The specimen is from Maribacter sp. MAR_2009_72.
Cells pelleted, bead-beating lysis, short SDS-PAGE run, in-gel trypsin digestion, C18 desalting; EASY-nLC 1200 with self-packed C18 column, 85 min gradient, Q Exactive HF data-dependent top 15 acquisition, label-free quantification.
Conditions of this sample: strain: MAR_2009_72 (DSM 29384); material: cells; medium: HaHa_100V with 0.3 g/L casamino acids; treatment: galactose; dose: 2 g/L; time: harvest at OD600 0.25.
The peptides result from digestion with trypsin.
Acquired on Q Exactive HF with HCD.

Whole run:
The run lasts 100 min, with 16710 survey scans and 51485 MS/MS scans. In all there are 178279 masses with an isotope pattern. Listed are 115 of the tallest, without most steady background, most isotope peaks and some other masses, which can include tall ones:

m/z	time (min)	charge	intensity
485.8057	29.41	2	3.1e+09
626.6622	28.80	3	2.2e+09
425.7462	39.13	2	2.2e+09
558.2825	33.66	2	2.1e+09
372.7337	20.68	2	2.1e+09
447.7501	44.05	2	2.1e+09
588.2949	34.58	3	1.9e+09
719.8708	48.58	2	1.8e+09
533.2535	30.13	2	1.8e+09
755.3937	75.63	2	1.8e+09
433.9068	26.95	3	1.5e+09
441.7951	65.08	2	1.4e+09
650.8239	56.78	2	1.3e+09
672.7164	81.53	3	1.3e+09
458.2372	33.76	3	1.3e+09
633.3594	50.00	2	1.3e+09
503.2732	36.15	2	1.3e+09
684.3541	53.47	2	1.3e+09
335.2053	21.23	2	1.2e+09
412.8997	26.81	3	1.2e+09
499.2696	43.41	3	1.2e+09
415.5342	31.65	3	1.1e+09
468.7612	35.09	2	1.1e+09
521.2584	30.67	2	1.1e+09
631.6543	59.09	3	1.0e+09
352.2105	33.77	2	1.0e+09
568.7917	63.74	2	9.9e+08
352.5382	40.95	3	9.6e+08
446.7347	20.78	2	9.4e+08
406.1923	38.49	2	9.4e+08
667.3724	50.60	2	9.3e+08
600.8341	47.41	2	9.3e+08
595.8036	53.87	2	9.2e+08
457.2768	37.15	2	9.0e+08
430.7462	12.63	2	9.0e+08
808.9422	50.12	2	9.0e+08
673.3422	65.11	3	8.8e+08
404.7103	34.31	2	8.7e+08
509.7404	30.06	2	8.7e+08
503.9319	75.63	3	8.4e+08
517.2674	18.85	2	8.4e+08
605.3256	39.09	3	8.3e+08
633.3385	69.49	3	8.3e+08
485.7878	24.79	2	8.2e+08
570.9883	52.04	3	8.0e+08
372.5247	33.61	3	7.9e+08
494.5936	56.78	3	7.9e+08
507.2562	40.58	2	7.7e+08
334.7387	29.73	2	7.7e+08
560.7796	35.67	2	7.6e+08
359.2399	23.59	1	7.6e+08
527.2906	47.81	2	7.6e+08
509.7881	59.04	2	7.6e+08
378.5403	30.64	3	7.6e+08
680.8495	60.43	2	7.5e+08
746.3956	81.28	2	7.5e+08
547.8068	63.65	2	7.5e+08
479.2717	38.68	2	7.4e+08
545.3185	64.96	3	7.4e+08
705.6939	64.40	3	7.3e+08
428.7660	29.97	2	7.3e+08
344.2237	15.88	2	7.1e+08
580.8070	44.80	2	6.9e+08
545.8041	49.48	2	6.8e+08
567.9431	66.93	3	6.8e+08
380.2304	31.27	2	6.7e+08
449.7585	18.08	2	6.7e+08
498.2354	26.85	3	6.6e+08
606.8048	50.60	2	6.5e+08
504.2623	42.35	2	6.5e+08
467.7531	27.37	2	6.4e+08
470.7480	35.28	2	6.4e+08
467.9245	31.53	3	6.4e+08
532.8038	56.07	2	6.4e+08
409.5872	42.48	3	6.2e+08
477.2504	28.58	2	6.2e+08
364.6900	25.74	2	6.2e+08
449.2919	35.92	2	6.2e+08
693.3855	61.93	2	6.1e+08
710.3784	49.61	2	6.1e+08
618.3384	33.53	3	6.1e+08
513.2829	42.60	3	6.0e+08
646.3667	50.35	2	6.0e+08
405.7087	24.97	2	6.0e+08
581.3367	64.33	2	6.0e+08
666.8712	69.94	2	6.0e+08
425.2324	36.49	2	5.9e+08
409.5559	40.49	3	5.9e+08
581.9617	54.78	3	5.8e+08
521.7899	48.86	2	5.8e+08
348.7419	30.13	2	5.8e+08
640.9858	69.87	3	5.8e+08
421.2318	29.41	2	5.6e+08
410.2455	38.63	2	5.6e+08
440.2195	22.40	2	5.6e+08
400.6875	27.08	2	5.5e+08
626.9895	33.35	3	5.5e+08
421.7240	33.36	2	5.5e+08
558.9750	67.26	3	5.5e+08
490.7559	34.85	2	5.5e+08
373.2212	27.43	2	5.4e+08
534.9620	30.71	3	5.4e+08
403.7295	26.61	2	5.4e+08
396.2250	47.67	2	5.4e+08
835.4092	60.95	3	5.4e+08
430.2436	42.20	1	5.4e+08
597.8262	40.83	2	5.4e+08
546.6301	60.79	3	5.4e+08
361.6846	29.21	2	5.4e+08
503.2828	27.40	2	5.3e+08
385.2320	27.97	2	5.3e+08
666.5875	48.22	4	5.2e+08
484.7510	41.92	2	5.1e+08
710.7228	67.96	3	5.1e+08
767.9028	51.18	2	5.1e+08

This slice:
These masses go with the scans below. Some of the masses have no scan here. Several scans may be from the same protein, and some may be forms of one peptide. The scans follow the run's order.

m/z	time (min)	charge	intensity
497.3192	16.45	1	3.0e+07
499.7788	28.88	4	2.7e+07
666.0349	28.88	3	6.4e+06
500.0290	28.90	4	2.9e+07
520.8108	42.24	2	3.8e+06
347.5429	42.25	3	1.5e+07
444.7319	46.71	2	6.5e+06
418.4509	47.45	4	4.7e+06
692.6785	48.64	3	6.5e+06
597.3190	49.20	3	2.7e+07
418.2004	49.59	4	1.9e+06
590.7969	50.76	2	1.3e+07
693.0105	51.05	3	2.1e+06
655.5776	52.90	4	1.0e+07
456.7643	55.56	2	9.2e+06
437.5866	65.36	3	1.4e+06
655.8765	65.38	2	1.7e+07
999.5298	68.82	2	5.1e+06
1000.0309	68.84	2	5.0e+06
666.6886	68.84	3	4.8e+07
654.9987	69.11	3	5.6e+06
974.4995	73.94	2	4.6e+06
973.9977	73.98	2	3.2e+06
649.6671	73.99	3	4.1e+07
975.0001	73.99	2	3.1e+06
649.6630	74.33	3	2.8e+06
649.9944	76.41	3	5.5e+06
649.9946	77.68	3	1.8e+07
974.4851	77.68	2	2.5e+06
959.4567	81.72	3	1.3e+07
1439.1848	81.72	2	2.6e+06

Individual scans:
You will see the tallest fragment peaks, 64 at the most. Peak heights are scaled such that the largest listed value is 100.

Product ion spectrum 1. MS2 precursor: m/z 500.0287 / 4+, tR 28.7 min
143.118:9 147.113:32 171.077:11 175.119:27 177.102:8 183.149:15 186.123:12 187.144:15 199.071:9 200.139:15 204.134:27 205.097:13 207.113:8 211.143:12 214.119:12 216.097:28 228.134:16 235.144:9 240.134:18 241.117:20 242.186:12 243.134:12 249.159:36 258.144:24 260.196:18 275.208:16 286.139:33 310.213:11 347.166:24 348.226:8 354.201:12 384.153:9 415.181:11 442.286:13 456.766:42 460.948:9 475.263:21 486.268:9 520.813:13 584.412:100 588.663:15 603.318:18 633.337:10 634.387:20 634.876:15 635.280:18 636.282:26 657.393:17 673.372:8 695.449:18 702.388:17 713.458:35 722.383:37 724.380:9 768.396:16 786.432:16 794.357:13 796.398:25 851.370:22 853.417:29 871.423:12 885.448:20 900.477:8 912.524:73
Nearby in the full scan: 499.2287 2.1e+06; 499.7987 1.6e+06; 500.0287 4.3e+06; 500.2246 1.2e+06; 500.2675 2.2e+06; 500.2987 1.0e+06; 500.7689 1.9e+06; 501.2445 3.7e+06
Possible peptides:
- TNQGTNINLKPIVQKGDR with an M+1 precursor (confidence 0.90)
- TNQGTNIN[Deamidated]LKPIVQKGDR (confidence 0.05)
Assignments (top candidate):
| m/z | ion |
|---|---|
| 912.524 | y8 |
| 456.766 | y8++ |
| 216.097 | b2 |
| 175.119 | y1 |
| 347.166 | y3 |
| 475.263 | y4 |
| 603.318 | y5 |
| 702.388 | y6 |
| 520.813 | y9++ |
| 310.213 | internal PIV |
| 199.071 | b2-NH3 |
| 384.153 | b4-NH3 |
| 460.948 | y12+++ |

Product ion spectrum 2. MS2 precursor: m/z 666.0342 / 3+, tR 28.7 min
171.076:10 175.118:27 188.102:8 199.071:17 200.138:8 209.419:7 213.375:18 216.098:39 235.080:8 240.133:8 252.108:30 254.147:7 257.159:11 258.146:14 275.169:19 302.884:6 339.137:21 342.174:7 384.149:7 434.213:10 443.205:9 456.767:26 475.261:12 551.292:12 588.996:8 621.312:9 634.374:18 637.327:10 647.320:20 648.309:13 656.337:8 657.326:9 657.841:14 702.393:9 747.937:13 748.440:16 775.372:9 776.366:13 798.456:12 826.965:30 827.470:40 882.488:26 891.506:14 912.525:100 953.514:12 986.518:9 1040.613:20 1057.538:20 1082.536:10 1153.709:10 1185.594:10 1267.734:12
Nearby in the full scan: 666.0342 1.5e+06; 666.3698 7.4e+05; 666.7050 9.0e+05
Possible peptides:
- TNQGTNINLKPIVQKGDR (confidence 0.99)
Assignments:
| m/z | ion |
|---|---|
| 912.525 | y8 |
| 827.470 | y15++ isotope |
| 216.098 | b2 |
| 826.965 | y15++ |
| 175.118 | y1 |
| 456.767 | y8++ |
| 882.488 | y16-NH3++ |
| 1040.613 | y9 |
| 634.374 | y11++ |
| 199.071 | b2-NH3 |
| 748.440 | y13++ isotope |
| 747.937 | y13++ |
| 475.261 | y4 |
| 798.456 | y14++ |
| 1267.734 | y11 |
| 257.159 | internal QK |
| 1153.709 | y10 |
| 702.393 | y6 |
| 188.102 | a2 |
| 384.149 | b4-NH3 |
| 342.174 | internal NIN |

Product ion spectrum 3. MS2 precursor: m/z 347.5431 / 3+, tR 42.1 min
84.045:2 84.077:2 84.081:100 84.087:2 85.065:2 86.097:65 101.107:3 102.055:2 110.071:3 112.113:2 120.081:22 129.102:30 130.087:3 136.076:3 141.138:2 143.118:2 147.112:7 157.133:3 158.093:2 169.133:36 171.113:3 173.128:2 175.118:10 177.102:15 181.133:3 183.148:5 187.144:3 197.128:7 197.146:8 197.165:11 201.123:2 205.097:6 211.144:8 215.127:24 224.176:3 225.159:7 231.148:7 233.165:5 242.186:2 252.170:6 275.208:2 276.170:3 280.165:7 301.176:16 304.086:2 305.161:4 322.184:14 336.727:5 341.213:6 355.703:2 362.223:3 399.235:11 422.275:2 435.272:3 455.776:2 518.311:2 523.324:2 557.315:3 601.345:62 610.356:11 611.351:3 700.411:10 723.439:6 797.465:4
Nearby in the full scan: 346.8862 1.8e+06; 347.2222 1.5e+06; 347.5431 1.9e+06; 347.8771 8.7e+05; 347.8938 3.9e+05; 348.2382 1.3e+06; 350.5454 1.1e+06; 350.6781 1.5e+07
Possible peptides:
- LGFLSTFKK (confidence 0.99)
Source protein: NAD kinase (nadK, A0A1H4N1E7, Maribacter dokdonensis)
Assignments:
| m/z | ion |
|---|---|
| 84.081 | imm(K-NH3) |
| 86.097 | imm(L/I) |
| 129.102 | y1-H2O |
| 120.081 | imm(F) |
| 610.356 | y5 |
| 147.112 | y1 |
| 723.439 | y6 |
| 101.107 | imm(K) |
| 130.087 | y1-NH3 |
| 362.223 | y6++ |
| 171.113 | b2 |
| 523.324 | y4 |
| 143.118 | a2 |
| 422.275 | y3 |
| 275.208 | y2 |

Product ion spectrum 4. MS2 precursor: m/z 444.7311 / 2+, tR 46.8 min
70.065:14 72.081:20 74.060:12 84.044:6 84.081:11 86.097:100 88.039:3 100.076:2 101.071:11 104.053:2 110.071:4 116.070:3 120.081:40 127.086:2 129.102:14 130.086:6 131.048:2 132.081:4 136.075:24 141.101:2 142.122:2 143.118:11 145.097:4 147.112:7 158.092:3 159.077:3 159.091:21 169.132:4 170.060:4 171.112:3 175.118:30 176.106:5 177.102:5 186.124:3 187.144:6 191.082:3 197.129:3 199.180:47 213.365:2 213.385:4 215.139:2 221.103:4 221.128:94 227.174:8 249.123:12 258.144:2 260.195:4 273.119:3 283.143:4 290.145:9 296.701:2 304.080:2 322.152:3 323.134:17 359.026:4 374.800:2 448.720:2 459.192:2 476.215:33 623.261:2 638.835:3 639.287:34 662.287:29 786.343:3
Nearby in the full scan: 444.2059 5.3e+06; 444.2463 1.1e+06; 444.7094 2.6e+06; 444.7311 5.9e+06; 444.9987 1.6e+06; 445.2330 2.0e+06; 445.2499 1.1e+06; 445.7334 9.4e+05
Possible peptides:
- LLWGEDR (confidence 0.60)
- another sequence or form (confidence 0.40)
Source protein: NAD kinase (nadK, A0A1H4N1E7, Maribacter dokdonensis), if the peptide is right
Assignments:
| m/z | ion |
|---|---|
| 86.097 | imm(L/I) |
| 199.180 | a2 |
| 175.118 | y1 |
| 662.287 | y5 |
| 159.091 | imm(W) |
| 323.134 | y5-NH3++ |
| 290.145 | y2 |
| 227.174 | b2 |
| 84.044 | imm(E-H2O) |
| 88.039 | imm(D) |
| 273.119 | y2-NH3 |
| 158.092 | y1-NH3 |

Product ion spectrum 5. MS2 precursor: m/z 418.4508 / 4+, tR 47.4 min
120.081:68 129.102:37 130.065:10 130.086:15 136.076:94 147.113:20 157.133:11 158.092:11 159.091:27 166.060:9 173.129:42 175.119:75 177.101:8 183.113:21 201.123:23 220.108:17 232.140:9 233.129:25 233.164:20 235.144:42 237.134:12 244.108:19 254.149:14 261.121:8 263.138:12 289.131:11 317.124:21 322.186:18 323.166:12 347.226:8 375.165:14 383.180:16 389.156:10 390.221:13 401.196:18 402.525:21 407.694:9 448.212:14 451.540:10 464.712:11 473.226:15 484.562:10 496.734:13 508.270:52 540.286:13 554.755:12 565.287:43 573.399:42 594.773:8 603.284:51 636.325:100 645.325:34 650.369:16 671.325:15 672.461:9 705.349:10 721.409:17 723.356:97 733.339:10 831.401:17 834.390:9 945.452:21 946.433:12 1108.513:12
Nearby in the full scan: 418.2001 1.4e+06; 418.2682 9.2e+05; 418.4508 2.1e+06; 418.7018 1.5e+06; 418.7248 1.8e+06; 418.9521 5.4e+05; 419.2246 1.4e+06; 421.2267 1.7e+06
Possible peptides:
- NNVHPYNWHWFR with an M+1 precursor (confidence 0.98)
Assignments:
| m/z | ion |
|---|---|
| 136.076 | imm(Y) |
| 175.119 | y1 |
| 120.081 | imm(F) |
| 508.270 | y3 |
| 603.284 | y8++ |
| 645.325 | y4 |
| 159.091 | imm(W) |
| 945.452 | y6 |
| 402.525 | y8+++ |
| 322.186 | y2 |
| 831.401 | y5 |
| 473.226 | y6++ |
| 448.212 | y9+++ |
| 375.165 | internal PYN |
| 1108.513 | y7 |
| 554.755 | y7++ |
| 323.166 | y4++ |
| 464.712 | y6-NH3++ |
| 158.092 | y1-NH3 |
| 407.694 | y5-NH3++ |
| 594.773 | y8-NH3++ |

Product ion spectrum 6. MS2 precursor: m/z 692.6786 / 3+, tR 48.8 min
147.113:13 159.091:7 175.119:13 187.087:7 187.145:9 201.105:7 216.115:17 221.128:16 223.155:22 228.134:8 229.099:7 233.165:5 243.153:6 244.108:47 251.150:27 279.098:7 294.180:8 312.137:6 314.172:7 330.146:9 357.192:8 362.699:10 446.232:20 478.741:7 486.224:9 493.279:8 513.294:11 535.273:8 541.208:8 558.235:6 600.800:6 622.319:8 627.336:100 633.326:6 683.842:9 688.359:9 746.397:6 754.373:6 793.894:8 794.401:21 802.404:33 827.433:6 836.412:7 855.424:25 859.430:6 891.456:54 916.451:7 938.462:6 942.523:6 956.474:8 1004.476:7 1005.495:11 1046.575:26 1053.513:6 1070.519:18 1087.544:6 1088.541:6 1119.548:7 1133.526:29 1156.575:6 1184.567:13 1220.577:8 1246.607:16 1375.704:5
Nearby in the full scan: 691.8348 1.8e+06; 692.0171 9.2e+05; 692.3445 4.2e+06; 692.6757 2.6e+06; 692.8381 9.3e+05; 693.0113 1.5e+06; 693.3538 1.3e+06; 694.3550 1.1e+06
Possible peptides:
- RGWLNPMTDNPTAQ[Deamidated]QAFK (confidence 0.85)
- another sequence or form (confidence 0.15)
Assignments:
| m/z | ion |
|---|---|
| 627.336 | b5 |
| 891.456 | y8 |
| 855.424 | b7 |
| 794.401 | y7 |
| 446.232 | y8++ |
| 147.113 | y1 |
| 1005.495 | y9 |
| 513.294 | b4 |
| 362.699 | b6++ |
| 330.146 | internal PMT |
| 622.319 | y5 |
| 956.474 | b8 |
| 294.180 | y2 |
| 493.279 | y4 |
| 357.192 | internal GWL |
| 314.172 | b5++ |
| 159.091 | imm(W) |
| 478.741 | b8++ |
| 827.433 | a7 |
| 312.137 | internal PMT-H2O |
| 938.462 | b8-H2O |

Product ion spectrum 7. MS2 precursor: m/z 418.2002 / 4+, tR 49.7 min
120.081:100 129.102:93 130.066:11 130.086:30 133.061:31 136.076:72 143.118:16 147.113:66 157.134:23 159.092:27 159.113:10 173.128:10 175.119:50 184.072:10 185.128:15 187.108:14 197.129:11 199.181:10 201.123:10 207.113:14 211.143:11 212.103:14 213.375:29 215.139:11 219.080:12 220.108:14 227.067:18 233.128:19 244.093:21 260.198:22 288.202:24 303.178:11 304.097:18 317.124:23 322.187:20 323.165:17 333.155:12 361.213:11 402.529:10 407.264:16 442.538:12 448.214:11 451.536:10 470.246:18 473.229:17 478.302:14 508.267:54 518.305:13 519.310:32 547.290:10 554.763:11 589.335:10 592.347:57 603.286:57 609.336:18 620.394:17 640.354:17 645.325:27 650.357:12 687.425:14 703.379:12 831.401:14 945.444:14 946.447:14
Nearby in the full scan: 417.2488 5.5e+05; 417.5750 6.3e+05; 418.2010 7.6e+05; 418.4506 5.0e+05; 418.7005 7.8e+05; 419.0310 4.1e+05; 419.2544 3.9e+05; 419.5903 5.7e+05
Possible peptides:
- NNVHPYNWHWFR (confidence 0.99)
Assignments:
| m/z | ion |
|---|---|
| 120.081 | imm(F) |
| 136.076 | imm(Y) |
| 603.286 | y8++ |
| 508.267 | y3 |
| 175.119 | y1 |
| 645.325 | y4 |
| 159.092 | imm(W) |
| 322.187 | y2 |
| 473.229 | y6++ |
| 323.165 | y4++ |
| 946.447 | y6 isotope |
| 831.401 | y5 |
| 945.444 | y6 |
| 448.214 | y9+++ |
| 554.763 | y7++ |
| 402.529 | y8+++ |

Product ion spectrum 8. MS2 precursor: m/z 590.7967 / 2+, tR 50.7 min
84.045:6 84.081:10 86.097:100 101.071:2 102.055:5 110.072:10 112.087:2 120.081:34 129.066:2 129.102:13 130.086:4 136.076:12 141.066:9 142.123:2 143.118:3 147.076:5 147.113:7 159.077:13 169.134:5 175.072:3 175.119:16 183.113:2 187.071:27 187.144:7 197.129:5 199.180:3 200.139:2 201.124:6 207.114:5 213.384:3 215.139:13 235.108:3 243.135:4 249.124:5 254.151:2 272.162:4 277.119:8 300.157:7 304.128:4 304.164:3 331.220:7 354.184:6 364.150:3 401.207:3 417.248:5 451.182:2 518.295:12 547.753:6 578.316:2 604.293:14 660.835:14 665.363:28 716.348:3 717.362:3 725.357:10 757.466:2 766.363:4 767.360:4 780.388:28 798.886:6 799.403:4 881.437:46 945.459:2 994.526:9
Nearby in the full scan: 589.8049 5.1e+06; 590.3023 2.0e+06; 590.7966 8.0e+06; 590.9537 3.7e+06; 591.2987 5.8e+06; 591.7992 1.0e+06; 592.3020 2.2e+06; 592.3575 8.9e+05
Possible peptides:
- GEITDFTIER (confidence 0.99)
Assignments:
| m/z | ion |
|---|---|
| 86.097 | imm(L/I) |
| 881.437 | y7 |
| 120.081 | imm(F) |
| 780.388 | y6 |
| 665.363 | y5 |
| 187.071 | b2 |
| 175.119 | y1 |
| 159.077 | a2 |
| 215.139 | internal IT |
| 518.295 | y4 |
| 994.526 | y8 |
| 187.144 | internal IT-CO |
| 300.157 | b3 |
| 84.045 | imm(E-H2O) |
| 102.055 | imm(E) |
| 197.129 | internal IT-H2O |
| 417.248 | y3 |
| 249.124 | internal FT |
| 243.135 | internal EI |
| 272.162 | a3 |
| 304.164 | y2 |
| 401.207 | b4 |
| 364.150 | internal TDF |
| 112.087 | imm(R-NH3) |

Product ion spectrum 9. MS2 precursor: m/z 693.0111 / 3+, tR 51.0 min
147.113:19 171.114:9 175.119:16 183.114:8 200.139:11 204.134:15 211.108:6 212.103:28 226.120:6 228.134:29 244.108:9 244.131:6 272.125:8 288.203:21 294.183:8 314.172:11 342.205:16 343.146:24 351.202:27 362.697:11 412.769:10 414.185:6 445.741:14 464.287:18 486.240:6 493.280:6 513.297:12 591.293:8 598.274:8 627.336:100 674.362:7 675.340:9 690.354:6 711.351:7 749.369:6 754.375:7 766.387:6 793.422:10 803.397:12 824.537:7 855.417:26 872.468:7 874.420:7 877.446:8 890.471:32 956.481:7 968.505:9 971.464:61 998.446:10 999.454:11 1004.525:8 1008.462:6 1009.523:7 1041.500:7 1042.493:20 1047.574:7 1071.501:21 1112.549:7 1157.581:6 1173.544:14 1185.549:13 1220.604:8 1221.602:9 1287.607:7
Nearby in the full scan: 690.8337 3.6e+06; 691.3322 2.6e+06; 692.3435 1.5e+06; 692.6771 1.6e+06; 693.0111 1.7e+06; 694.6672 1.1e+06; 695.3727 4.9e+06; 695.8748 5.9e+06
Possible peptides:
- RGWLNPMTDNPTAQQAFK with an M+2 precursor (confidence 0.99)
Assignments:
| m/z | ion |
|---|---|
| 627.336 | b5 |
| 890.471 | y8 |
| 855.417 | b7 |
| 343.146 | internal NPM |
| 1071.501 | b9 |
| 147.113 | y1 |
| 445.741 | y8++ |
| 1185.549 | b10 |
| 513.297 | b4 |
| 314.172 | b5++ |
| 362.697 | b6++ |
| 793.422 | y7 |
| 675.340 | y6-NH3 |
| 1221.602 | y11 isotope |
| 294.183 | y2 |
| 1004.525 | y9 |
| 183.114 | y3++ |
| 1220.604 | y11 |
| 872.468 | y8-H2O |
| 956.481 | b8 |
| 493.280 | y4 |

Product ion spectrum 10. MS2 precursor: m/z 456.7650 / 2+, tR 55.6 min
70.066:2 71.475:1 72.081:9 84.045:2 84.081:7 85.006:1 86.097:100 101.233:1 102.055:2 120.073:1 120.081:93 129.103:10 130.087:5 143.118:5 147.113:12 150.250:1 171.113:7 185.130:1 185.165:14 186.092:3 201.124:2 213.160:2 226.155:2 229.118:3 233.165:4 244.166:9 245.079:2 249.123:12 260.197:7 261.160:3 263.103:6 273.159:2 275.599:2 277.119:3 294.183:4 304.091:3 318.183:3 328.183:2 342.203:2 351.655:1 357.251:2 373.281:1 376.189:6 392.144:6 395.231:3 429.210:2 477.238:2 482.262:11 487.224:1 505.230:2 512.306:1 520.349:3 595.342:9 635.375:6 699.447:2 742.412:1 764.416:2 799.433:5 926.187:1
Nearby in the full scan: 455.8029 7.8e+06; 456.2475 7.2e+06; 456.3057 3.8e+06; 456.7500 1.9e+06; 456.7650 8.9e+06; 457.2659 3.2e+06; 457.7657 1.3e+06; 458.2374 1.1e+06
Relative to scan 3, this peptide measures about 128.09 Da lighter. Recurring here: that scan's b2 and y1. Moved by the same mass: scan 3's y3 to 294.183 (y2 here), y4 to 395.231 (y3 here), y5 to 482.262 (y4 here), y6 to 595.342 (y5 here).
Possible peptides:
- LGFLSTFK (confidence 0.99)
Source protein: NAD kinase (nadK, A0A1H4N1E7, Maribacter dokdonensis)
Assignments:
| m/z | ion |
|---|---|
| 86.097 | imm(L/I) |
| 120.081 | imm(F) |
| 249.123 | internal TF |
| 147.113 | y1 |
| 482.262 | y4 |
| 129.103 | y1-H2O |
| 595.342 | y5 |
| 171.113 | b2 |
| 84.081 | imm(K-NH3) |
| 130.087 | y1-NH3 |
| 143.118 | a2 |
| 799.433 | y7 |
| 233.165 | internal FL-CO |
| 294.183 | y2 |
| 318.183 | b3 |
| 395.231 | y3 |
| 261.160 | internal FL |
| 201.124 | internal LS |
| 742.412 | y6 |

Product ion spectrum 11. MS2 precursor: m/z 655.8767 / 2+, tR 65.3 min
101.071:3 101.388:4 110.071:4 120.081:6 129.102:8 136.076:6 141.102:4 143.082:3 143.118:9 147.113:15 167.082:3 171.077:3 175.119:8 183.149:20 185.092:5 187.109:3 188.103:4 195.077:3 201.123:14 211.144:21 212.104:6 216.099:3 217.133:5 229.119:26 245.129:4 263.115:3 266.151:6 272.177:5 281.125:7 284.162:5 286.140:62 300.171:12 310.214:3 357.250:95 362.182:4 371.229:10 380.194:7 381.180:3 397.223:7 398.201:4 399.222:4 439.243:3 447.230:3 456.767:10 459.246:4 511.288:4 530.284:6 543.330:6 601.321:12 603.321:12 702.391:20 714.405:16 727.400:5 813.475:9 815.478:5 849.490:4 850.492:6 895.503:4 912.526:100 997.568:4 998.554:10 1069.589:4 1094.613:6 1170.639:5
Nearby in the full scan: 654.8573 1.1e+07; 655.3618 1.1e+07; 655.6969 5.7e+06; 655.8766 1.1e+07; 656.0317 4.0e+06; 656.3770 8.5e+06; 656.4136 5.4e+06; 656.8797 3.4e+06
Possible peptides:
- DLGIPIVGVNTGR (confidence 0.99)
Source protein: NAD kinase (nadK, A0A1H4N1E7, Maribacter dokdonensis)
Assignments:
| m/z | ion |
|---|---|
| 912.526 | y9 |
| 286.140 | b3 |
| 229.119 | b2 |
| 702.391 | y7 |
| 201.123 | a2 |
| 603.321 | y6 |
| 371.229 | a4 |
| 456.767 | y9++ |
| 175.119 | y1 |
| 815.478 | y8 |
| 895.503 | y9-NH3 |
| 399.222 | b4 |
| 310.214 | internal PIV |
| 447.230 | y4 |

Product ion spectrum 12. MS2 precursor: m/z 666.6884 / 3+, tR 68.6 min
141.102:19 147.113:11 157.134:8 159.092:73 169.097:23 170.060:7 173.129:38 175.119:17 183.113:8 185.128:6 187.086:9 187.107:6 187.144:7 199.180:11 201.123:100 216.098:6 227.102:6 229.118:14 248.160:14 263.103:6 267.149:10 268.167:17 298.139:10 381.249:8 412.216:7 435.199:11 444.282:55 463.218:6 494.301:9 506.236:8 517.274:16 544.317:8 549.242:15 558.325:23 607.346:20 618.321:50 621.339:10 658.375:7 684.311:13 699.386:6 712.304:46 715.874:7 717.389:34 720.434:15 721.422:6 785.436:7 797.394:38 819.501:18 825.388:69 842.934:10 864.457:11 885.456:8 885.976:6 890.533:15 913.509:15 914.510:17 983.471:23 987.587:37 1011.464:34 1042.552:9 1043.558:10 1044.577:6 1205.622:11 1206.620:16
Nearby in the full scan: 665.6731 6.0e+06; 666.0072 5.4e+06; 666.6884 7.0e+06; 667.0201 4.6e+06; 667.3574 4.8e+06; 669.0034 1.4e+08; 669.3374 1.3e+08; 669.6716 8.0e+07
Possible peptides:
- RYDNYIWPAVLYPVTK (confidence 0.99)
Assignments:
| m/z | ion |
|---|---|
| 159.092 | imm(W) |
| 825.388 | b6 |
| 444.282 | y4 |
| 712.304 | b5 |
| 797.394 | a6 |
| 987.587 | y9 |
| 1011.464 | b7 |
| 983.471 | a7 |
| 607.346 | y5 |
| 819.501 | y7 |
| 268.167 | internal PAV |
| 890.533 | y8 |
| 549.242 | b4 |
| 720.434 | y6 |
| 248.160 | y2 |
| 684.311 | a5 |
| 435.199 | b3 |
| 147.113 | y1 |
| 494.301 | y9++ |
| 506.236 | b7++ |
| 381.249 | internal PAVL |
| 544.317 | internal PAVLY |
Another precursor seems to contribute: SLTDKIGDKVQLVGDDLFVTNVER [z=4] - y1 175.119, b2 201.123, y4 517.274, y5 618.321, b6 658.375, y6 717.389, y7 864.457

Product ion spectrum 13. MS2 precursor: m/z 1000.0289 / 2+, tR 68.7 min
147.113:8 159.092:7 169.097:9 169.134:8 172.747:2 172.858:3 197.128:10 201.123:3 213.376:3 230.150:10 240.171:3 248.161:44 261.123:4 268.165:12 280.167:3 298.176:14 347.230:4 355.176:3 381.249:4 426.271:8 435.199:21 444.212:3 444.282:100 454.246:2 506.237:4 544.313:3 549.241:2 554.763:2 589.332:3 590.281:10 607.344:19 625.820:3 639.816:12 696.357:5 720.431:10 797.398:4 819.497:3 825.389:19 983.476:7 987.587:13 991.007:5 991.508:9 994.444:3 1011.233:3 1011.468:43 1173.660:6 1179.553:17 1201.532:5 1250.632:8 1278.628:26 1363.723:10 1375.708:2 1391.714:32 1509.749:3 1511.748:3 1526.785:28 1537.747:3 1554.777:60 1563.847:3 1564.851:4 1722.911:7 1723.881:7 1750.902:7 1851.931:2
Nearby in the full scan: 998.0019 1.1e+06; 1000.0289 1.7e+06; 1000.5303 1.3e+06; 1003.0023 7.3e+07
Possible peptides:
- RYDNYIWPAVLYPVTK with an M+1 precursor (confidence 0.99)
Assignments:
| m/z | ion |
|---|---|
| 444.282 | y4 |
| 1554.777 | b12 |
| 248.161 | y2 |
| 1011.468 | b7 |
| 1391.714 | b11 |
| 1526.785 | a12 |
| 1278.628 | b10 |
| 435.199 | b3 |
| 825.389 | b6 |
| 607.344 | y5 |
| 1179.553 | b9 |
| 298.176 | internal PVT |
| 987.587 | y9 |
| 639.816 | b10++ |
| 268.165 | internal PAV |
| 590.281 | b9++ |
| 1363.723 | a11 |
| 720.431 | y6 |
| 230.150 | y2-H2O |
| 197.128 | internal PV |
| 169.097 | internal PA |
| 991.508 | prec-NH3++ isotope |
| 147.113 | y1 |
| 1250.632 | a10 |
| 169.134 | internal PV-CO |
| 426.271 | y4-H2O |
| 983.476 | a7 |
| 159.092 | imm(W) |
| 1750.902 | b14 |
| 1722.911 | a14 |
| 1173.660 | y10 |
| 991.007 | prec-NH3++ |
| 696.357 | b11++ |
| 381.249 | internal PAVL |
| 797.398 | a6 |
| 347.230 | y3 |
| 261.123 | internal YP |
| 1564.851 | y13 isotope |
| 280.167 | internal PVT-H2O |
| 355.176 | internal WPA |
| 1563.847 | y13 |
| 819.497 | y7 |
| 544.313 | internal PAVLY |
| 994.444 | b7-NH3 |
| 201.123 | internal VT |
| 589.332 | y5-H2O |
| 1537.747 | b12-NH3 |
| 1851.931 | b15 |
| 554.763 | b8++ |
| 454.246 | internal WPAV |
| 549.241 | b4 |

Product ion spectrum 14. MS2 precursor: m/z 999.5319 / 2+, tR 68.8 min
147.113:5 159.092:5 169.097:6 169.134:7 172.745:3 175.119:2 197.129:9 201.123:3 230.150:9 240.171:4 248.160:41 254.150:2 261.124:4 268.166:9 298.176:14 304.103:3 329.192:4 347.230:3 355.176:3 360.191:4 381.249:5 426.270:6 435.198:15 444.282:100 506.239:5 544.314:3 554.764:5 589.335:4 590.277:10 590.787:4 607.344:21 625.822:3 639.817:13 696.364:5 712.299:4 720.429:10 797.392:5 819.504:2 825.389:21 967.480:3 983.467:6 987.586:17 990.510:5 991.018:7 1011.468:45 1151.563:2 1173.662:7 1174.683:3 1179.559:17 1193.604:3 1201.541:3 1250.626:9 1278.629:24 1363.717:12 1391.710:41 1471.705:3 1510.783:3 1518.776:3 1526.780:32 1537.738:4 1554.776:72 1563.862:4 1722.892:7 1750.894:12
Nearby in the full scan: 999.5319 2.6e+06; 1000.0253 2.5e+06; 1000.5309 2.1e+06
Same neutral mass as scan 12, at another charge and at about the same time. Shared peaks include that scan's b7, y1, y2, y4, y5, y6, y7 and y9.
Possible peptides:
- RYDNYIWPAVLYPVTK (confidence 0.99)
Assignments:
| m/z | ion |
|---|---|
| 444.282 | y4 |
| 1554.776 | b12 |
| 1011.468 | b7 |
| 248.160 | y2 |
| 1391.710 | b11 |
| 1526.780 | a12 |
| 1278.629 | b10 |
| 607.344 | y5 |
| 825.389 | b6 |
| 1179.559 | b9 |
| 987.586 | y9 |
| 435.198 | b3 |
| 298.176 | internal PVT |
| 639.817 | b10++ |
| 1363.717 | a11 |
| 1750.894 | b14 |
| 720.429 | y6 |
| 590.277 | b9++ |
| 268.166 | internal PAV |
| 230.150 | y2-H2O |
| 197.129 | internal PV |
| 1250.626 | a10 |
| 991.018 | prec-NH3++ |
| 169.134 | internal PV-CO |
| 1173.662 | y10 |
| 1722.892 | a14 |
| 983.467 | a7 |
| 426.270 | y4-H2O |
| 169.097 | internal PA |
| 147.113 | y1 |
| 554.764 | b8++ |
| 159.092 | imm(W) |
| 797.392 | a6 |
| 696.364 | b11++ |
| 381.249 | internal PAVL |
| 1563.862 | y13 |
| 712.299 | b5 |
| 1537.738 | b12-NH3 |
| 261.124 | internal YP |
| 360.191 | internal YPV |
| 589.335 | y5-H2O |
| 201.123 | internal VT |
| 544.314 | internal PAVLY |
| 347.230 | y3 |
| 355.176 | internal WPA |
| 1151.563 | a9 |
| 819.504 | y7 |

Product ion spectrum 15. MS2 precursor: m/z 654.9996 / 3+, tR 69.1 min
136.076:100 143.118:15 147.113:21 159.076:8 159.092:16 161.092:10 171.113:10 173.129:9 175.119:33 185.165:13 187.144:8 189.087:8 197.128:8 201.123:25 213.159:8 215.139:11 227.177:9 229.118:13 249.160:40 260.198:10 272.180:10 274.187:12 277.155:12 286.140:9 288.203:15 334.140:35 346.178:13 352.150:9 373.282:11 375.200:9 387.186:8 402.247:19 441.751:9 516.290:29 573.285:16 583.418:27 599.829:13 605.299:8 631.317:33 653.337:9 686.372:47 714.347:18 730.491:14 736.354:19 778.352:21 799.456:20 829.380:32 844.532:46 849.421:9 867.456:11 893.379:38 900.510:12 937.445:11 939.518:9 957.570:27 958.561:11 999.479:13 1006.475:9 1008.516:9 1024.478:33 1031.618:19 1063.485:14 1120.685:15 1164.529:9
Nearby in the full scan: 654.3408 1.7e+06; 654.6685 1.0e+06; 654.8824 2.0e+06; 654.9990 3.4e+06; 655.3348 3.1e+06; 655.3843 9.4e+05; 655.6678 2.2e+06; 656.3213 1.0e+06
Possible peptides:
- KSIEDILTGLDM[Oxidation]DNGAVR (confidence 0.99)
Assignments:
| m/z | ion |
|---|---|
| 686.372 | b6 |
| 893.379 | y8 |
| 631.317 | y6 |
| 175.119 | y1 |
| 829.380 | y8-CH4SO |
| 516.290 | y5 |
| 778.352 | y7 |
| 799.456 | b7 |
| 402.247 | y4 |
| 573.285 | b5 |
| 1063.485 | y10 |
| 274.187 | y2 |
| 900.510 | b8 |
| 1164.529 | y11 |
| 286.140 | internal GLD |
| 441.751 | b8-H2O++ |
| 939.518 | b9-H2O |
| 387.186 | internal TGLD |
Another precursor seems to contribute: STYINFPLLLK [z=2] - y1 147.113, b2 189.087, y2 260.198, b3 352.150, y3 373.282, y5 583.418, y6 730.491, y7 844.532, y9 1120.685

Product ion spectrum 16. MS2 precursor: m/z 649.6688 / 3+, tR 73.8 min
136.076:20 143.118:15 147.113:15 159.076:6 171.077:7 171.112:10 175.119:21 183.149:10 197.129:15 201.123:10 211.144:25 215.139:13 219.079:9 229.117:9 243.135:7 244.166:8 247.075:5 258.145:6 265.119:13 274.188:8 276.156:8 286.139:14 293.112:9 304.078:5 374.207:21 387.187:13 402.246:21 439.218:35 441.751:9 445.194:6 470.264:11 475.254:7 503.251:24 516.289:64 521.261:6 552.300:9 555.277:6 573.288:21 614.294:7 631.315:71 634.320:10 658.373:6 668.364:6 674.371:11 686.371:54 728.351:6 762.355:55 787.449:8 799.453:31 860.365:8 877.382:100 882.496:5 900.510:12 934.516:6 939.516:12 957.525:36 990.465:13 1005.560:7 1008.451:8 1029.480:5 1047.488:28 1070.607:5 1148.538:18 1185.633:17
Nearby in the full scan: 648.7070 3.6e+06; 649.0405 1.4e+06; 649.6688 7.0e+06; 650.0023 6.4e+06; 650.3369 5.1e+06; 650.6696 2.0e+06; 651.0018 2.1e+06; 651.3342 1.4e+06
Compared with scan 15, the neutral mass is about 15.99 Da lighter. Recurring here: that scan's b6, b7, b8, y1, y2, y4, y5 and y6. Moved by the same mass: scan 15's y7 to 762.355, y8 to 877.382, y10 to 1047.488, y11 to 1148.538.
Possible peptides:
- KSIEDILTGLDMDNGAVR (confidence 0.99)
Assignments:
| m/z | ion |
|---|---|
| 877.382 | y8 |
| 631.315 | y6 |
| 516.289 | y5 |
| 762.355 | y7 |
| 686.371 | b6 |
| 957.525 | b9 |
| 799.453 | b7 |
| 1047.488 | y10 |
| 175.119 | y1 |
| 402.246 | y4 |
| 573.288 | b5 |
| 1148.538 | y11 |
| 1185.633 | b11 |
| 143.118 | internal GL-CO |
| 197.129 | internal LT-H2O |
| 286.139 | internal GLD |
| 215.139 | internal LT |
| 387.187 | internal TGLD |
| 990.465 | y9 |
| 939.516 | b9-H2O |
| 900.510 | b8 |
| 470.264 | b9-H2O++ |
| 171.112 | internal GL |
| 201.123 | internal SI |
| 441.751 | b8-H2O++ |
| 219.079 | internal DM-CO |
| 229.117 | internal DI |
| 274.188 | y2 |
| 614.294 | y6-NH3 |
| 243.135 | internal IE |
| 555.277 | b5-H2O |
| 668.364 | b6-H2O |
| 445.194 | internal SIED |
| 159.076 | internal TG |
| 658.373 | a6 |
| 247.075 | internal DM |
| 1029.480 | y10-H2O |
| 1070.607 | b10 |
| 882.496 | b8-H2O |

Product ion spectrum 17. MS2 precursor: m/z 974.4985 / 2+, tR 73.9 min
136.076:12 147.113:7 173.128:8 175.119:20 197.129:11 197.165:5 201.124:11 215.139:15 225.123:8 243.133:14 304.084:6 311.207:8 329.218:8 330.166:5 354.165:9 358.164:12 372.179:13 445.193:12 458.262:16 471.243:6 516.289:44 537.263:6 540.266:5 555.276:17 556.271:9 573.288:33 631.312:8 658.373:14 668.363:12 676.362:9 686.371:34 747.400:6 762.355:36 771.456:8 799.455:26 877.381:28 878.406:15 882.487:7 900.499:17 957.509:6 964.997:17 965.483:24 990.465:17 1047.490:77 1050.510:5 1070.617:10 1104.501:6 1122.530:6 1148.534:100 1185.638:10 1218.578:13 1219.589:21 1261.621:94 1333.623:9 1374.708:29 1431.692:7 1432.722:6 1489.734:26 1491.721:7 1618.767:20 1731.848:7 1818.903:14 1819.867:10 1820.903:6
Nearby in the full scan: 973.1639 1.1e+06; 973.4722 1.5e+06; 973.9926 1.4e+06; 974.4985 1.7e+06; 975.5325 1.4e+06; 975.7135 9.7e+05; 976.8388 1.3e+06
Possible peptides:
- KSIEDILTGLDMDNGAVR with an M+1 precursor (confidence 0.99)
Assignments:
| m/z | ion |
|---|---|
| 1148.534 | y11 |
| 1261.621 | y12 |
| 1047.490 | y10 |
| 516.289 | y5 |
| 762.355 | y7 |
| 686.371 | b6 |
| 573.288 | b5 |
| 1374.708 | y13 |
| 877.381 | y8 |
| 1489.734 | y14 |
| 799.455 | b7 |
| 965.483 | prec-NH3++ |
| 1618.767 | y15 |
| 175.119 | y1 |
| 964.997 | prec-H2O++ |
| 555.276 | b5-H2O |
| 990.465 | y9 |
| 900.499 | b8 |
| 458.262 | b4 |
| 215.139 | internal LT |
| 243.133 | internal IE |
| 658.373 | a6 |
| 1818.903 | y17 |
| 445.193 | internal SIED |
| 668.363 | b6-H2O |
| 201.124 | internal SI |
| 197.129 | internal LT-H2O |
| 1185.638 | b11 |
| 1070.617 | b10 |
| 311.207 | b3-H2O |
| 225.123 | internal IE-H2O |
| 329.218 | b3 |
| 631.312 | y6 |
| 771.456 | a7 |
| 173.128 | internal SI-CO |
| 1731.848 | y16 |
| 882.487 | b8-H2O |
| 1431.692 | b13 |
| 957.509 | b9 |
| 471.243 | internal IEDI |
| 330.166 | internal SIE |

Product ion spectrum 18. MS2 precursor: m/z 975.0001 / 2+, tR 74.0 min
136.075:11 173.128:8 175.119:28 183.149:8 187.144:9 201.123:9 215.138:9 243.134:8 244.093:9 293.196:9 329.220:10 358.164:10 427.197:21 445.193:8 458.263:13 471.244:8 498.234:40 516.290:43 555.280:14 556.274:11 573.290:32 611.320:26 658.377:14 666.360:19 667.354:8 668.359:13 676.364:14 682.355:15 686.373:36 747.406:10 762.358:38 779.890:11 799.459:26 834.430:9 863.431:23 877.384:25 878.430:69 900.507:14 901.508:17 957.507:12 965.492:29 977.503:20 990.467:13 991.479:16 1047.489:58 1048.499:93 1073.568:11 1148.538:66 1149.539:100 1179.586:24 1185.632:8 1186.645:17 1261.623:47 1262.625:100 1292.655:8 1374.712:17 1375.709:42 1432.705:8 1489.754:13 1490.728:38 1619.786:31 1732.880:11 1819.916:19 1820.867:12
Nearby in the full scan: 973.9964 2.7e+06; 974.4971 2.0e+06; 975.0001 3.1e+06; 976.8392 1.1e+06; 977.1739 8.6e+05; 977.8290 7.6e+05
Possible peptides:
- KSIEDILTGLDMDNGAVR with an M+2 precursor (confidence 0.99)
Assignments:
| m/z | ion |
|---|---|
| 1149.539 | y11 isotope |
| 1262.625 | y12 isotope |
| 1048.499 | y10 isotope |
| 878.430 | b17-NH3++ |
| 1148.538 | y11 |
| 1047.489 | y10 |
| 1261.623 | y12 |
| 516.290 | y5 |
| 1375.709 | y13 isotope |
| 762.358 | y7 |
| 686.373 | b6 |
| 573.290 | b5 |
| 965.492 | prec-NH3++ |
| 175.119 | y1 |
| 799.459 | b7 |
| 877.384 | y8 |
| 901.508 | b8 isotope |
| 1186.645 | b11 isotope |
| 1374.712 | y13 |
| 991.479 | y9 isotope |
| 555.280 | b5-H2O |
| 900.507 | b8 |
| 658.377 | a6 |
| 990.467 | y9 |
| 458.263 | b4 |
| 668.359 | b6-H2O |
| 358.164 | internal IED |
| 329.220 | b3 |
| 187.144 | internal LT-CO |
| 201.123 | internal SI |
| 215.138 | internal LT |
| 445.193 | internal SIED |
| 243.134 | internal IE |
| 471.244 | internal IEDI |
| 173.128 | internal SI-CO |
| 1185.632 | b11 |

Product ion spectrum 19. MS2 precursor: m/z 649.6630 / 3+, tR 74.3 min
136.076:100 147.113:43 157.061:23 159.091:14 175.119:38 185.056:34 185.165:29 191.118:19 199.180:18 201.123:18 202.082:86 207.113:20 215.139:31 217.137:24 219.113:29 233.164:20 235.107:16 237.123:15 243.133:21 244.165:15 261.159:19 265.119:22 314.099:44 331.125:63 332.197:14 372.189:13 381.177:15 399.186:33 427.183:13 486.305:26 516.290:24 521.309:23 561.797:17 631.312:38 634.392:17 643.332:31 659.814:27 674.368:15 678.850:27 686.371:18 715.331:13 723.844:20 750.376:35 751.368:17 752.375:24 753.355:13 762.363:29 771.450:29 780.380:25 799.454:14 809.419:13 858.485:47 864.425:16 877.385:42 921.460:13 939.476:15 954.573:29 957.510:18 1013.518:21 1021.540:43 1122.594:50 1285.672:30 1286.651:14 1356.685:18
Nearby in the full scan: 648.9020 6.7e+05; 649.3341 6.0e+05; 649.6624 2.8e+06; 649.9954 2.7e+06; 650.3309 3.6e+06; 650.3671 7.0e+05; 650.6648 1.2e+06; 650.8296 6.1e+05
The same precursor as scan 16. Shared peaks include that scan's b6, b7, b9, y1, y5, y6, y7 and y8.
Possible peptides:
- KSIEDILTGLDMDNGAVR (confidence 0.90)
Assignments:
| m/z | ion |
|---|---|
| 877.385 | y8 |
| 175.119 | y1 |
| 631.312 | y6 |
| 762.363 | y7 |
| 678.850 | y13-H2O++ |
| 516.290 | y5 |
| 686.371 | b6 |
| 1356.685 | y13-H2O |
| 957.510 | b9 |
| 799.454 | b7 |

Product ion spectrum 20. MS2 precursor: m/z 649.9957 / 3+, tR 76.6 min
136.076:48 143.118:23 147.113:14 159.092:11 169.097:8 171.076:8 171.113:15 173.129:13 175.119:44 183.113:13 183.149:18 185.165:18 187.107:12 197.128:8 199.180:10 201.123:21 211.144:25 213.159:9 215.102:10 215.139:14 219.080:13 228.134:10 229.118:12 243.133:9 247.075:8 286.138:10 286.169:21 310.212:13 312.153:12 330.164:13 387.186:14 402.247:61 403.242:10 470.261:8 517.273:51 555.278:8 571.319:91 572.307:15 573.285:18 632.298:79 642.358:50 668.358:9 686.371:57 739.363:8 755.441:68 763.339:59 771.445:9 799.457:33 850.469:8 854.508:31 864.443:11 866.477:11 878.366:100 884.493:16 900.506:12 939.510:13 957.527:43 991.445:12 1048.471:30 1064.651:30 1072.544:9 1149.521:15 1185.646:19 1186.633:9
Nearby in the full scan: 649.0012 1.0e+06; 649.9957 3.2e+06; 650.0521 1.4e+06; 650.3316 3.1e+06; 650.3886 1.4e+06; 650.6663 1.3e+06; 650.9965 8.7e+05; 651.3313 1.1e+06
Against scan 16, the neutral mass is about 0.98 Da heavier. The peaks in common include scan 16's b5, b6, b7, b8, b9, b11, y1 and y4. Shifted by that mass: scan 16's y5 to 517.273, y6 to 632.298, y7 to 763.339, y8 to 878.366, y9 to 991.445.
Possible peptides:
- KSIEDILTGLDMDN[Deamidated]GAVR (confidence 0.99)
Assignments:
| m/z | ion |
|---|---|
| 878.366 | y8 |
| 632.298 | y6 |
| 402.247 | y4 |
| 763.339 | y7 |
| 686.371 | b6 |
| 517.273 | y5 |
| 175.119 | y1 |
| 957.527 | b9 |
| 799.457 | b7 |
| 1048.471 | y10 |
| 143.118 | internal GL-CO |
| 201.123 | internal SI |
| 1185.646 | b11 |
| 573.285 | b5 |
| 171.113 | internal GL |
| 1149.521 | y11 |
| 387.186 | internal TGLD |
| 215.139 | internal LT |
| 183.113 | internal SI-H2O |
| 330.164 | internal SIE |
| 173.129 | internal SI-CO |
| 219.080 | internal DM-CO |
| 939.510 | b9-H2O |
| 991.445 | y9 |
| 900.506 | b8 |
| 229.118 | internal DI |
| 312.153 | internal SIE-H2O |
| 286.138 | internal GLD |
| 228.134 | internal GAV |
| 243.133 | internal IE |
| 668.358 | b6-H2O |
| 247.075 | internal DM |
| 470.261 | b9-H2O++ |
| 555.278 | b5-H2O |
| 197.128 | internal LT-H2O |

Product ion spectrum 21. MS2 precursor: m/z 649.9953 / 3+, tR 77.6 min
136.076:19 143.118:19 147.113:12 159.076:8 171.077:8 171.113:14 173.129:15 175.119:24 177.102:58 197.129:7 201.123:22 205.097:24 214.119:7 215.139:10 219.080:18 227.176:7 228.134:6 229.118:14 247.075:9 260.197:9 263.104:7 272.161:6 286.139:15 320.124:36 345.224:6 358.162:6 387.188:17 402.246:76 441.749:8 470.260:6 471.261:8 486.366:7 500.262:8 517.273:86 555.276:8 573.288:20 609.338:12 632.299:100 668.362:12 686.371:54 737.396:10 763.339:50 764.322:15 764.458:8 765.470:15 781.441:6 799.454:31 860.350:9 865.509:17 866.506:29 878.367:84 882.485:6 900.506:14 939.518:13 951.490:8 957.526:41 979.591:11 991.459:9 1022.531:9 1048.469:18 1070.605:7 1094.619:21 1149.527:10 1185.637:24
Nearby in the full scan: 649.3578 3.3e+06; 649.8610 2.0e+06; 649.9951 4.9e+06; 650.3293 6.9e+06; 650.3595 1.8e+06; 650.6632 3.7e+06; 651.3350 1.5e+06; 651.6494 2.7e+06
The same precursor as scan 20. Shared peaks include that scan's y4, y5, y6, y7, y8, y9, y10 and y11.
Possible peptides:
- KSIEDILTGLDMDN[Deamidated]GAVR (confidence 0.99)
Assignments:
| m/z | ion |
|---|---|
| 632.299 | y6 |
| 517.273 | y5 |
| 878.367 | y8 |
| 402.246 | y4 |
| 686.371 | b6 |
| 763.339 | y7 |
| 957.526 | b9 |
| 799.454 | b7 |
| 175.119 | y1 |
| 1185.637 | b11 |
| 201.123 | internal SI |
| 573.288 | b5 |
| 143.118 | internal GL-CO |
| 219.080 | internal DM-CO |
| 1048.469 | y10 |
| 387.188 | internal TGLD |
| 286.139 | internal GLD |
| 173.129 | internal SI-CO |
| 900.506 | b8 |
| 229.118 | internal DI |
| 171.113 | internal GL |
| 939.518 | b9-H2O |
| 668.362 | b6-H2O |
| 1149.527 | y11 |
| 215.139 | internal LT |
| 247.075 | internal DM |
| 860.350 | y8-H2O |
| 991.459 | y9 |
| 555.276 | b5-H2O |
| 441.749 | b8-H2O++ |
| 159.076 | internal TG |
| 1070.605 | b10 |
| 227.176 | internal IL |
| 197.129 | internal LT-H2O |
| 345.224 | y3 |
| 228.134 | internal GAV |
| 272.161 | internal LTG |
| 781.441 | b7-H2O |
| 882.485 | b8-H2O |
| 358.162 | internal IED |
| 470.260 | b9-H2O++ |

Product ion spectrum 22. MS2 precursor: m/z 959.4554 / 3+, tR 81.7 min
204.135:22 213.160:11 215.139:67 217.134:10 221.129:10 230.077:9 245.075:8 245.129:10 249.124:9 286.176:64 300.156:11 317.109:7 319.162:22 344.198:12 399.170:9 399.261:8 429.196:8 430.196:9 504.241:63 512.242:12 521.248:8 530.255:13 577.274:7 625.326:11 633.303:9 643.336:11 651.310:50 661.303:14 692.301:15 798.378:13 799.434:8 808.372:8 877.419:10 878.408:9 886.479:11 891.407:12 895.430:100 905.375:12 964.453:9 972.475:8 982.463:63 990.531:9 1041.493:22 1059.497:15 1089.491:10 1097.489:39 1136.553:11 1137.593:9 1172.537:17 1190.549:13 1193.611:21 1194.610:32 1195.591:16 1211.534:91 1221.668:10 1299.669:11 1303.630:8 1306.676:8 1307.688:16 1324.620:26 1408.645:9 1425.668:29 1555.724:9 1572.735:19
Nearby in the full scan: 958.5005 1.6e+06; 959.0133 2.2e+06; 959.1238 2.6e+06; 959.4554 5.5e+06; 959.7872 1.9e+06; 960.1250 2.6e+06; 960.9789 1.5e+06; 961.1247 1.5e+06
Possible peptides:
- TIAIDEPTMSMLFTINDSPFFGQDGK with an M+1 precursor (confidence 0.99)
Assignments:
| m/z | ion |
|---|---|
| 895.430 | y8 |
| 1211.534 | y11 |
| 215.139 | b2 |
| 286.176 | b3 |
| 504.241 | y5 |
| 982.463 | y9 |
| 651.310 | y6 |
| 1097.489 | y10 |
| 1425.668 | y13 |
| 1324.620 | y12 |
| 204.135 | y2 |
| 319.162 | y3 |
| 1041.493 | b10-H2O |
| 1572.735 | y14 |
| 1172.537 | b11-H2O |
| 1059.497 | b10 |
| 692.301 | internal PFFGQD |
| 661.303 | internal PTMSML |
| 798.378 | y7 |
| 1190.549 | b11 |
| 300.156 | internal AID |
| 643.336 | b6 |
| 625.326 | b6-H2O |
| 221.129 | internal FT-CO |
| 245.129 | internal PF |
| 877.419 | y8-H2O |
| 217.134 | internal PF-CO |
| 878.408 | y8-NH3 |
| 430.196 | y4-NH3 |
| 1408.645 | y13-NH3 |
| 633.303 | y6-H2O |
| 249.124 | internal FT |
| 964.453 | y9-H2O |
| 230.077 | internal ND |
| 1303.630 | b12 |
| 399.261 | b4 |
| 245.075 | internal DE |
| 972.475 | b9 |
| 429.196 | internal AIDE |
| 577.274 | internal PFFGQ |
| 317.109 | internal NDS |

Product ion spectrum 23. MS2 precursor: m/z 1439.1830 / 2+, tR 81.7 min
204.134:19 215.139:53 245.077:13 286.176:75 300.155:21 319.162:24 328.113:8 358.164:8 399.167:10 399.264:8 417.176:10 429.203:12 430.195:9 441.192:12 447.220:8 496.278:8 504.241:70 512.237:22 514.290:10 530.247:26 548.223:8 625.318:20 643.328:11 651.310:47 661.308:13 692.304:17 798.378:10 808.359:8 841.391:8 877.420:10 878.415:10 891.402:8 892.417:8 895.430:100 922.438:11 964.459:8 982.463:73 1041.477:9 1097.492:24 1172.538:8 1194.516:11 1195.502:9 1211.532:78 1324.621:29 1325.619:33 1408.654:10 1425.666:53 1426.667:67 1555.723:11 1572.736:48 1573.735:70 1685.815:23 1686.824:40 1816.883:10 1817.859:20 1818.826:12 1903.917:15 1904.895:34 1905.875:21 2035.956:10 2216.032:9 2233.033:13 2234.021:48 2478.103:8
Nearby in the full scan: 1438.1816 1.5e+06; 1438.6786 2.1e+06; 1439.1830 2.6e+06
Possible peptides:
- TIAIDEPTMSMLFTINDSPFFGQDGK with an M+2 precursor (confidence 0.99)
Assignments:
| m/z | ion |
|---|---|
| 895.430 | y8 |
| 1211.532 | y11 |
| 286.176 | b3 |
| 982.463 | y9 |
| 1573.735 | y14 isotope |
| 504.241 | y5 |
| 1426.667 | y13 isotope |
| 215.139 | b2 |
| 1425.666 | y13 |
| 2234.021 | y20 isotope |
| 1572.736 | y14 |
| 651.310 | y6 |
| 1686.824 | y15 isotope |
| 1325.619 | y12 isotope |
| 1324.621 | y12 |
| 1097.492 | y10 |
| 319.162 | y3 |
| 1685.815 | y15 |
| 300.155 | internal AID |
| 625.318 | b6-H2O |
| 204.134 | y2 |
| 692.304 | internal PFFGQD |
| 661.308 | internal PTMSML |
| 2233.033 | y20 |
| 245.077 | internal DE |
| 1194.516 | y11-NH3 |
| 643.328 | b6 |
| 514.290 | b5 |
| 798.378 | y7 |
| 877.420 | y8-H2O |
| 430.195 | y4-NH3 |
| 1172.538 | b11-H2O |
| 548.223 | internal PTMSM |
| 358.164 | internal IDE |
| 496.278 | b5-H2O |
| 964.459 | y9-H2O |
| 447.220 | y4 |
| 399.264 | b4 |

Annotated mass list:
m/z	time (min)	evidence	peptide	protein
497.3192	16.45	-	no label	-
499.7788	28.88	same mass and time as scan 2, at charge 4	TNQGTNINLKPIVQKGDR	-
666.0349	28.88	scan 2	TNQGTNINLKPIVQKGDR	-
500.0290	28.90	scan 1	TNQGTNINLKPIVQKGDR with an M+1 precursor	-
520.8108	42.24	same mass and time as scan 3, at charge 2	LGFLSTFKK	nadK
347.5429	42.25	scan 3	LGFLSTFKK	nadK
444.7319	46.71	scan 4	LLWGEDR (uncertain)	nadK, if the peptide is right
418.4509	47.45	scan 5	NNVHPYNWHWFR with an M+1 precursor	-
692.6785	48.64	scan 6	RGWLNPMTDNPTAQ[Deamidated]QAFK	-
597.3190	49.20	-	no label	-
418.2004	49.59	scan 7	NNVHPYNWHWFR	-
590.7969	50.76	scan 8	GEITDFTIER	-
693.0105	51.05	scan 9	RGWLNPMTDNPTAQQAFK with an M+2 precursor	-
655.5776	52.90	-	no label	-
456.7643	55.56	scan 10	LGFLSTFK	nadK
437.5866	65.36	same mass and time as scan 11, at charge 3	DLGIPIVGVNTGR	nadK
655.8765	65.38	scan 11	DLGIPIVGVNTGR	nadK
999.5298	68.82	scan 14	RYDNYIWPAVLYPVTK	-
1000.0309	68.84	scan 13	RYDNYIWPAVLYPVTK with an M+1 precursor	-
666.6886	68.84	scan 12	RYDNYIWPAVLYPVTK	-
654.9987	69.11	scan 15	KSIEDILTGLDM[Oxidation]DNGAVR	-
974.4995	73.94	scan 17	KSIEDILTGLDMDNGAVR with an M+1 precursor	-
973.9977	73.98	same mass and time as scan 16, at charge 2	KSIEDILTGLDMDNGAVR	-
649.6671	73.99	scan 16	KSIEDILTGLDMDNGAVR	-
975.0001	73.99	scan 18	KSIEDILTGLDMDNGAVR with an M+2 precursor	-
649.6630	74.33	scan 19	KSIEDILTGLDMDNGAVR	-
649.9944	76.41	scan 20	KSIEDILTGLDMDN[Deamidated]GAVR	-
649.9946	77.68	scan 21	KSIEDILTGLDMDN[Deamidated]GAVR	-
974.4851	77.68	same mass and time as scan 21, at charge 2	KSIEDILTGLDMDN[Deamidated]GAVR	-
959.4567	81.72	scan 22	TIAIDEPTMSMLFTINDSPFFGQDGK with an M+1 precursor	-
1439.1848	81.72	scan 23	TIAIDEPTMSMLFTINDSPFFGQDGK with an M+2 precursor	-

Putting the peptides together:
- Scans 3, 10 and 11: 3 peptides of NAD kinase (nadK, A0A1H4N1E7, Maribacter dokdonensis). These scans cover residues 88-109 of its 296 residues. Scan 4 may belong here too.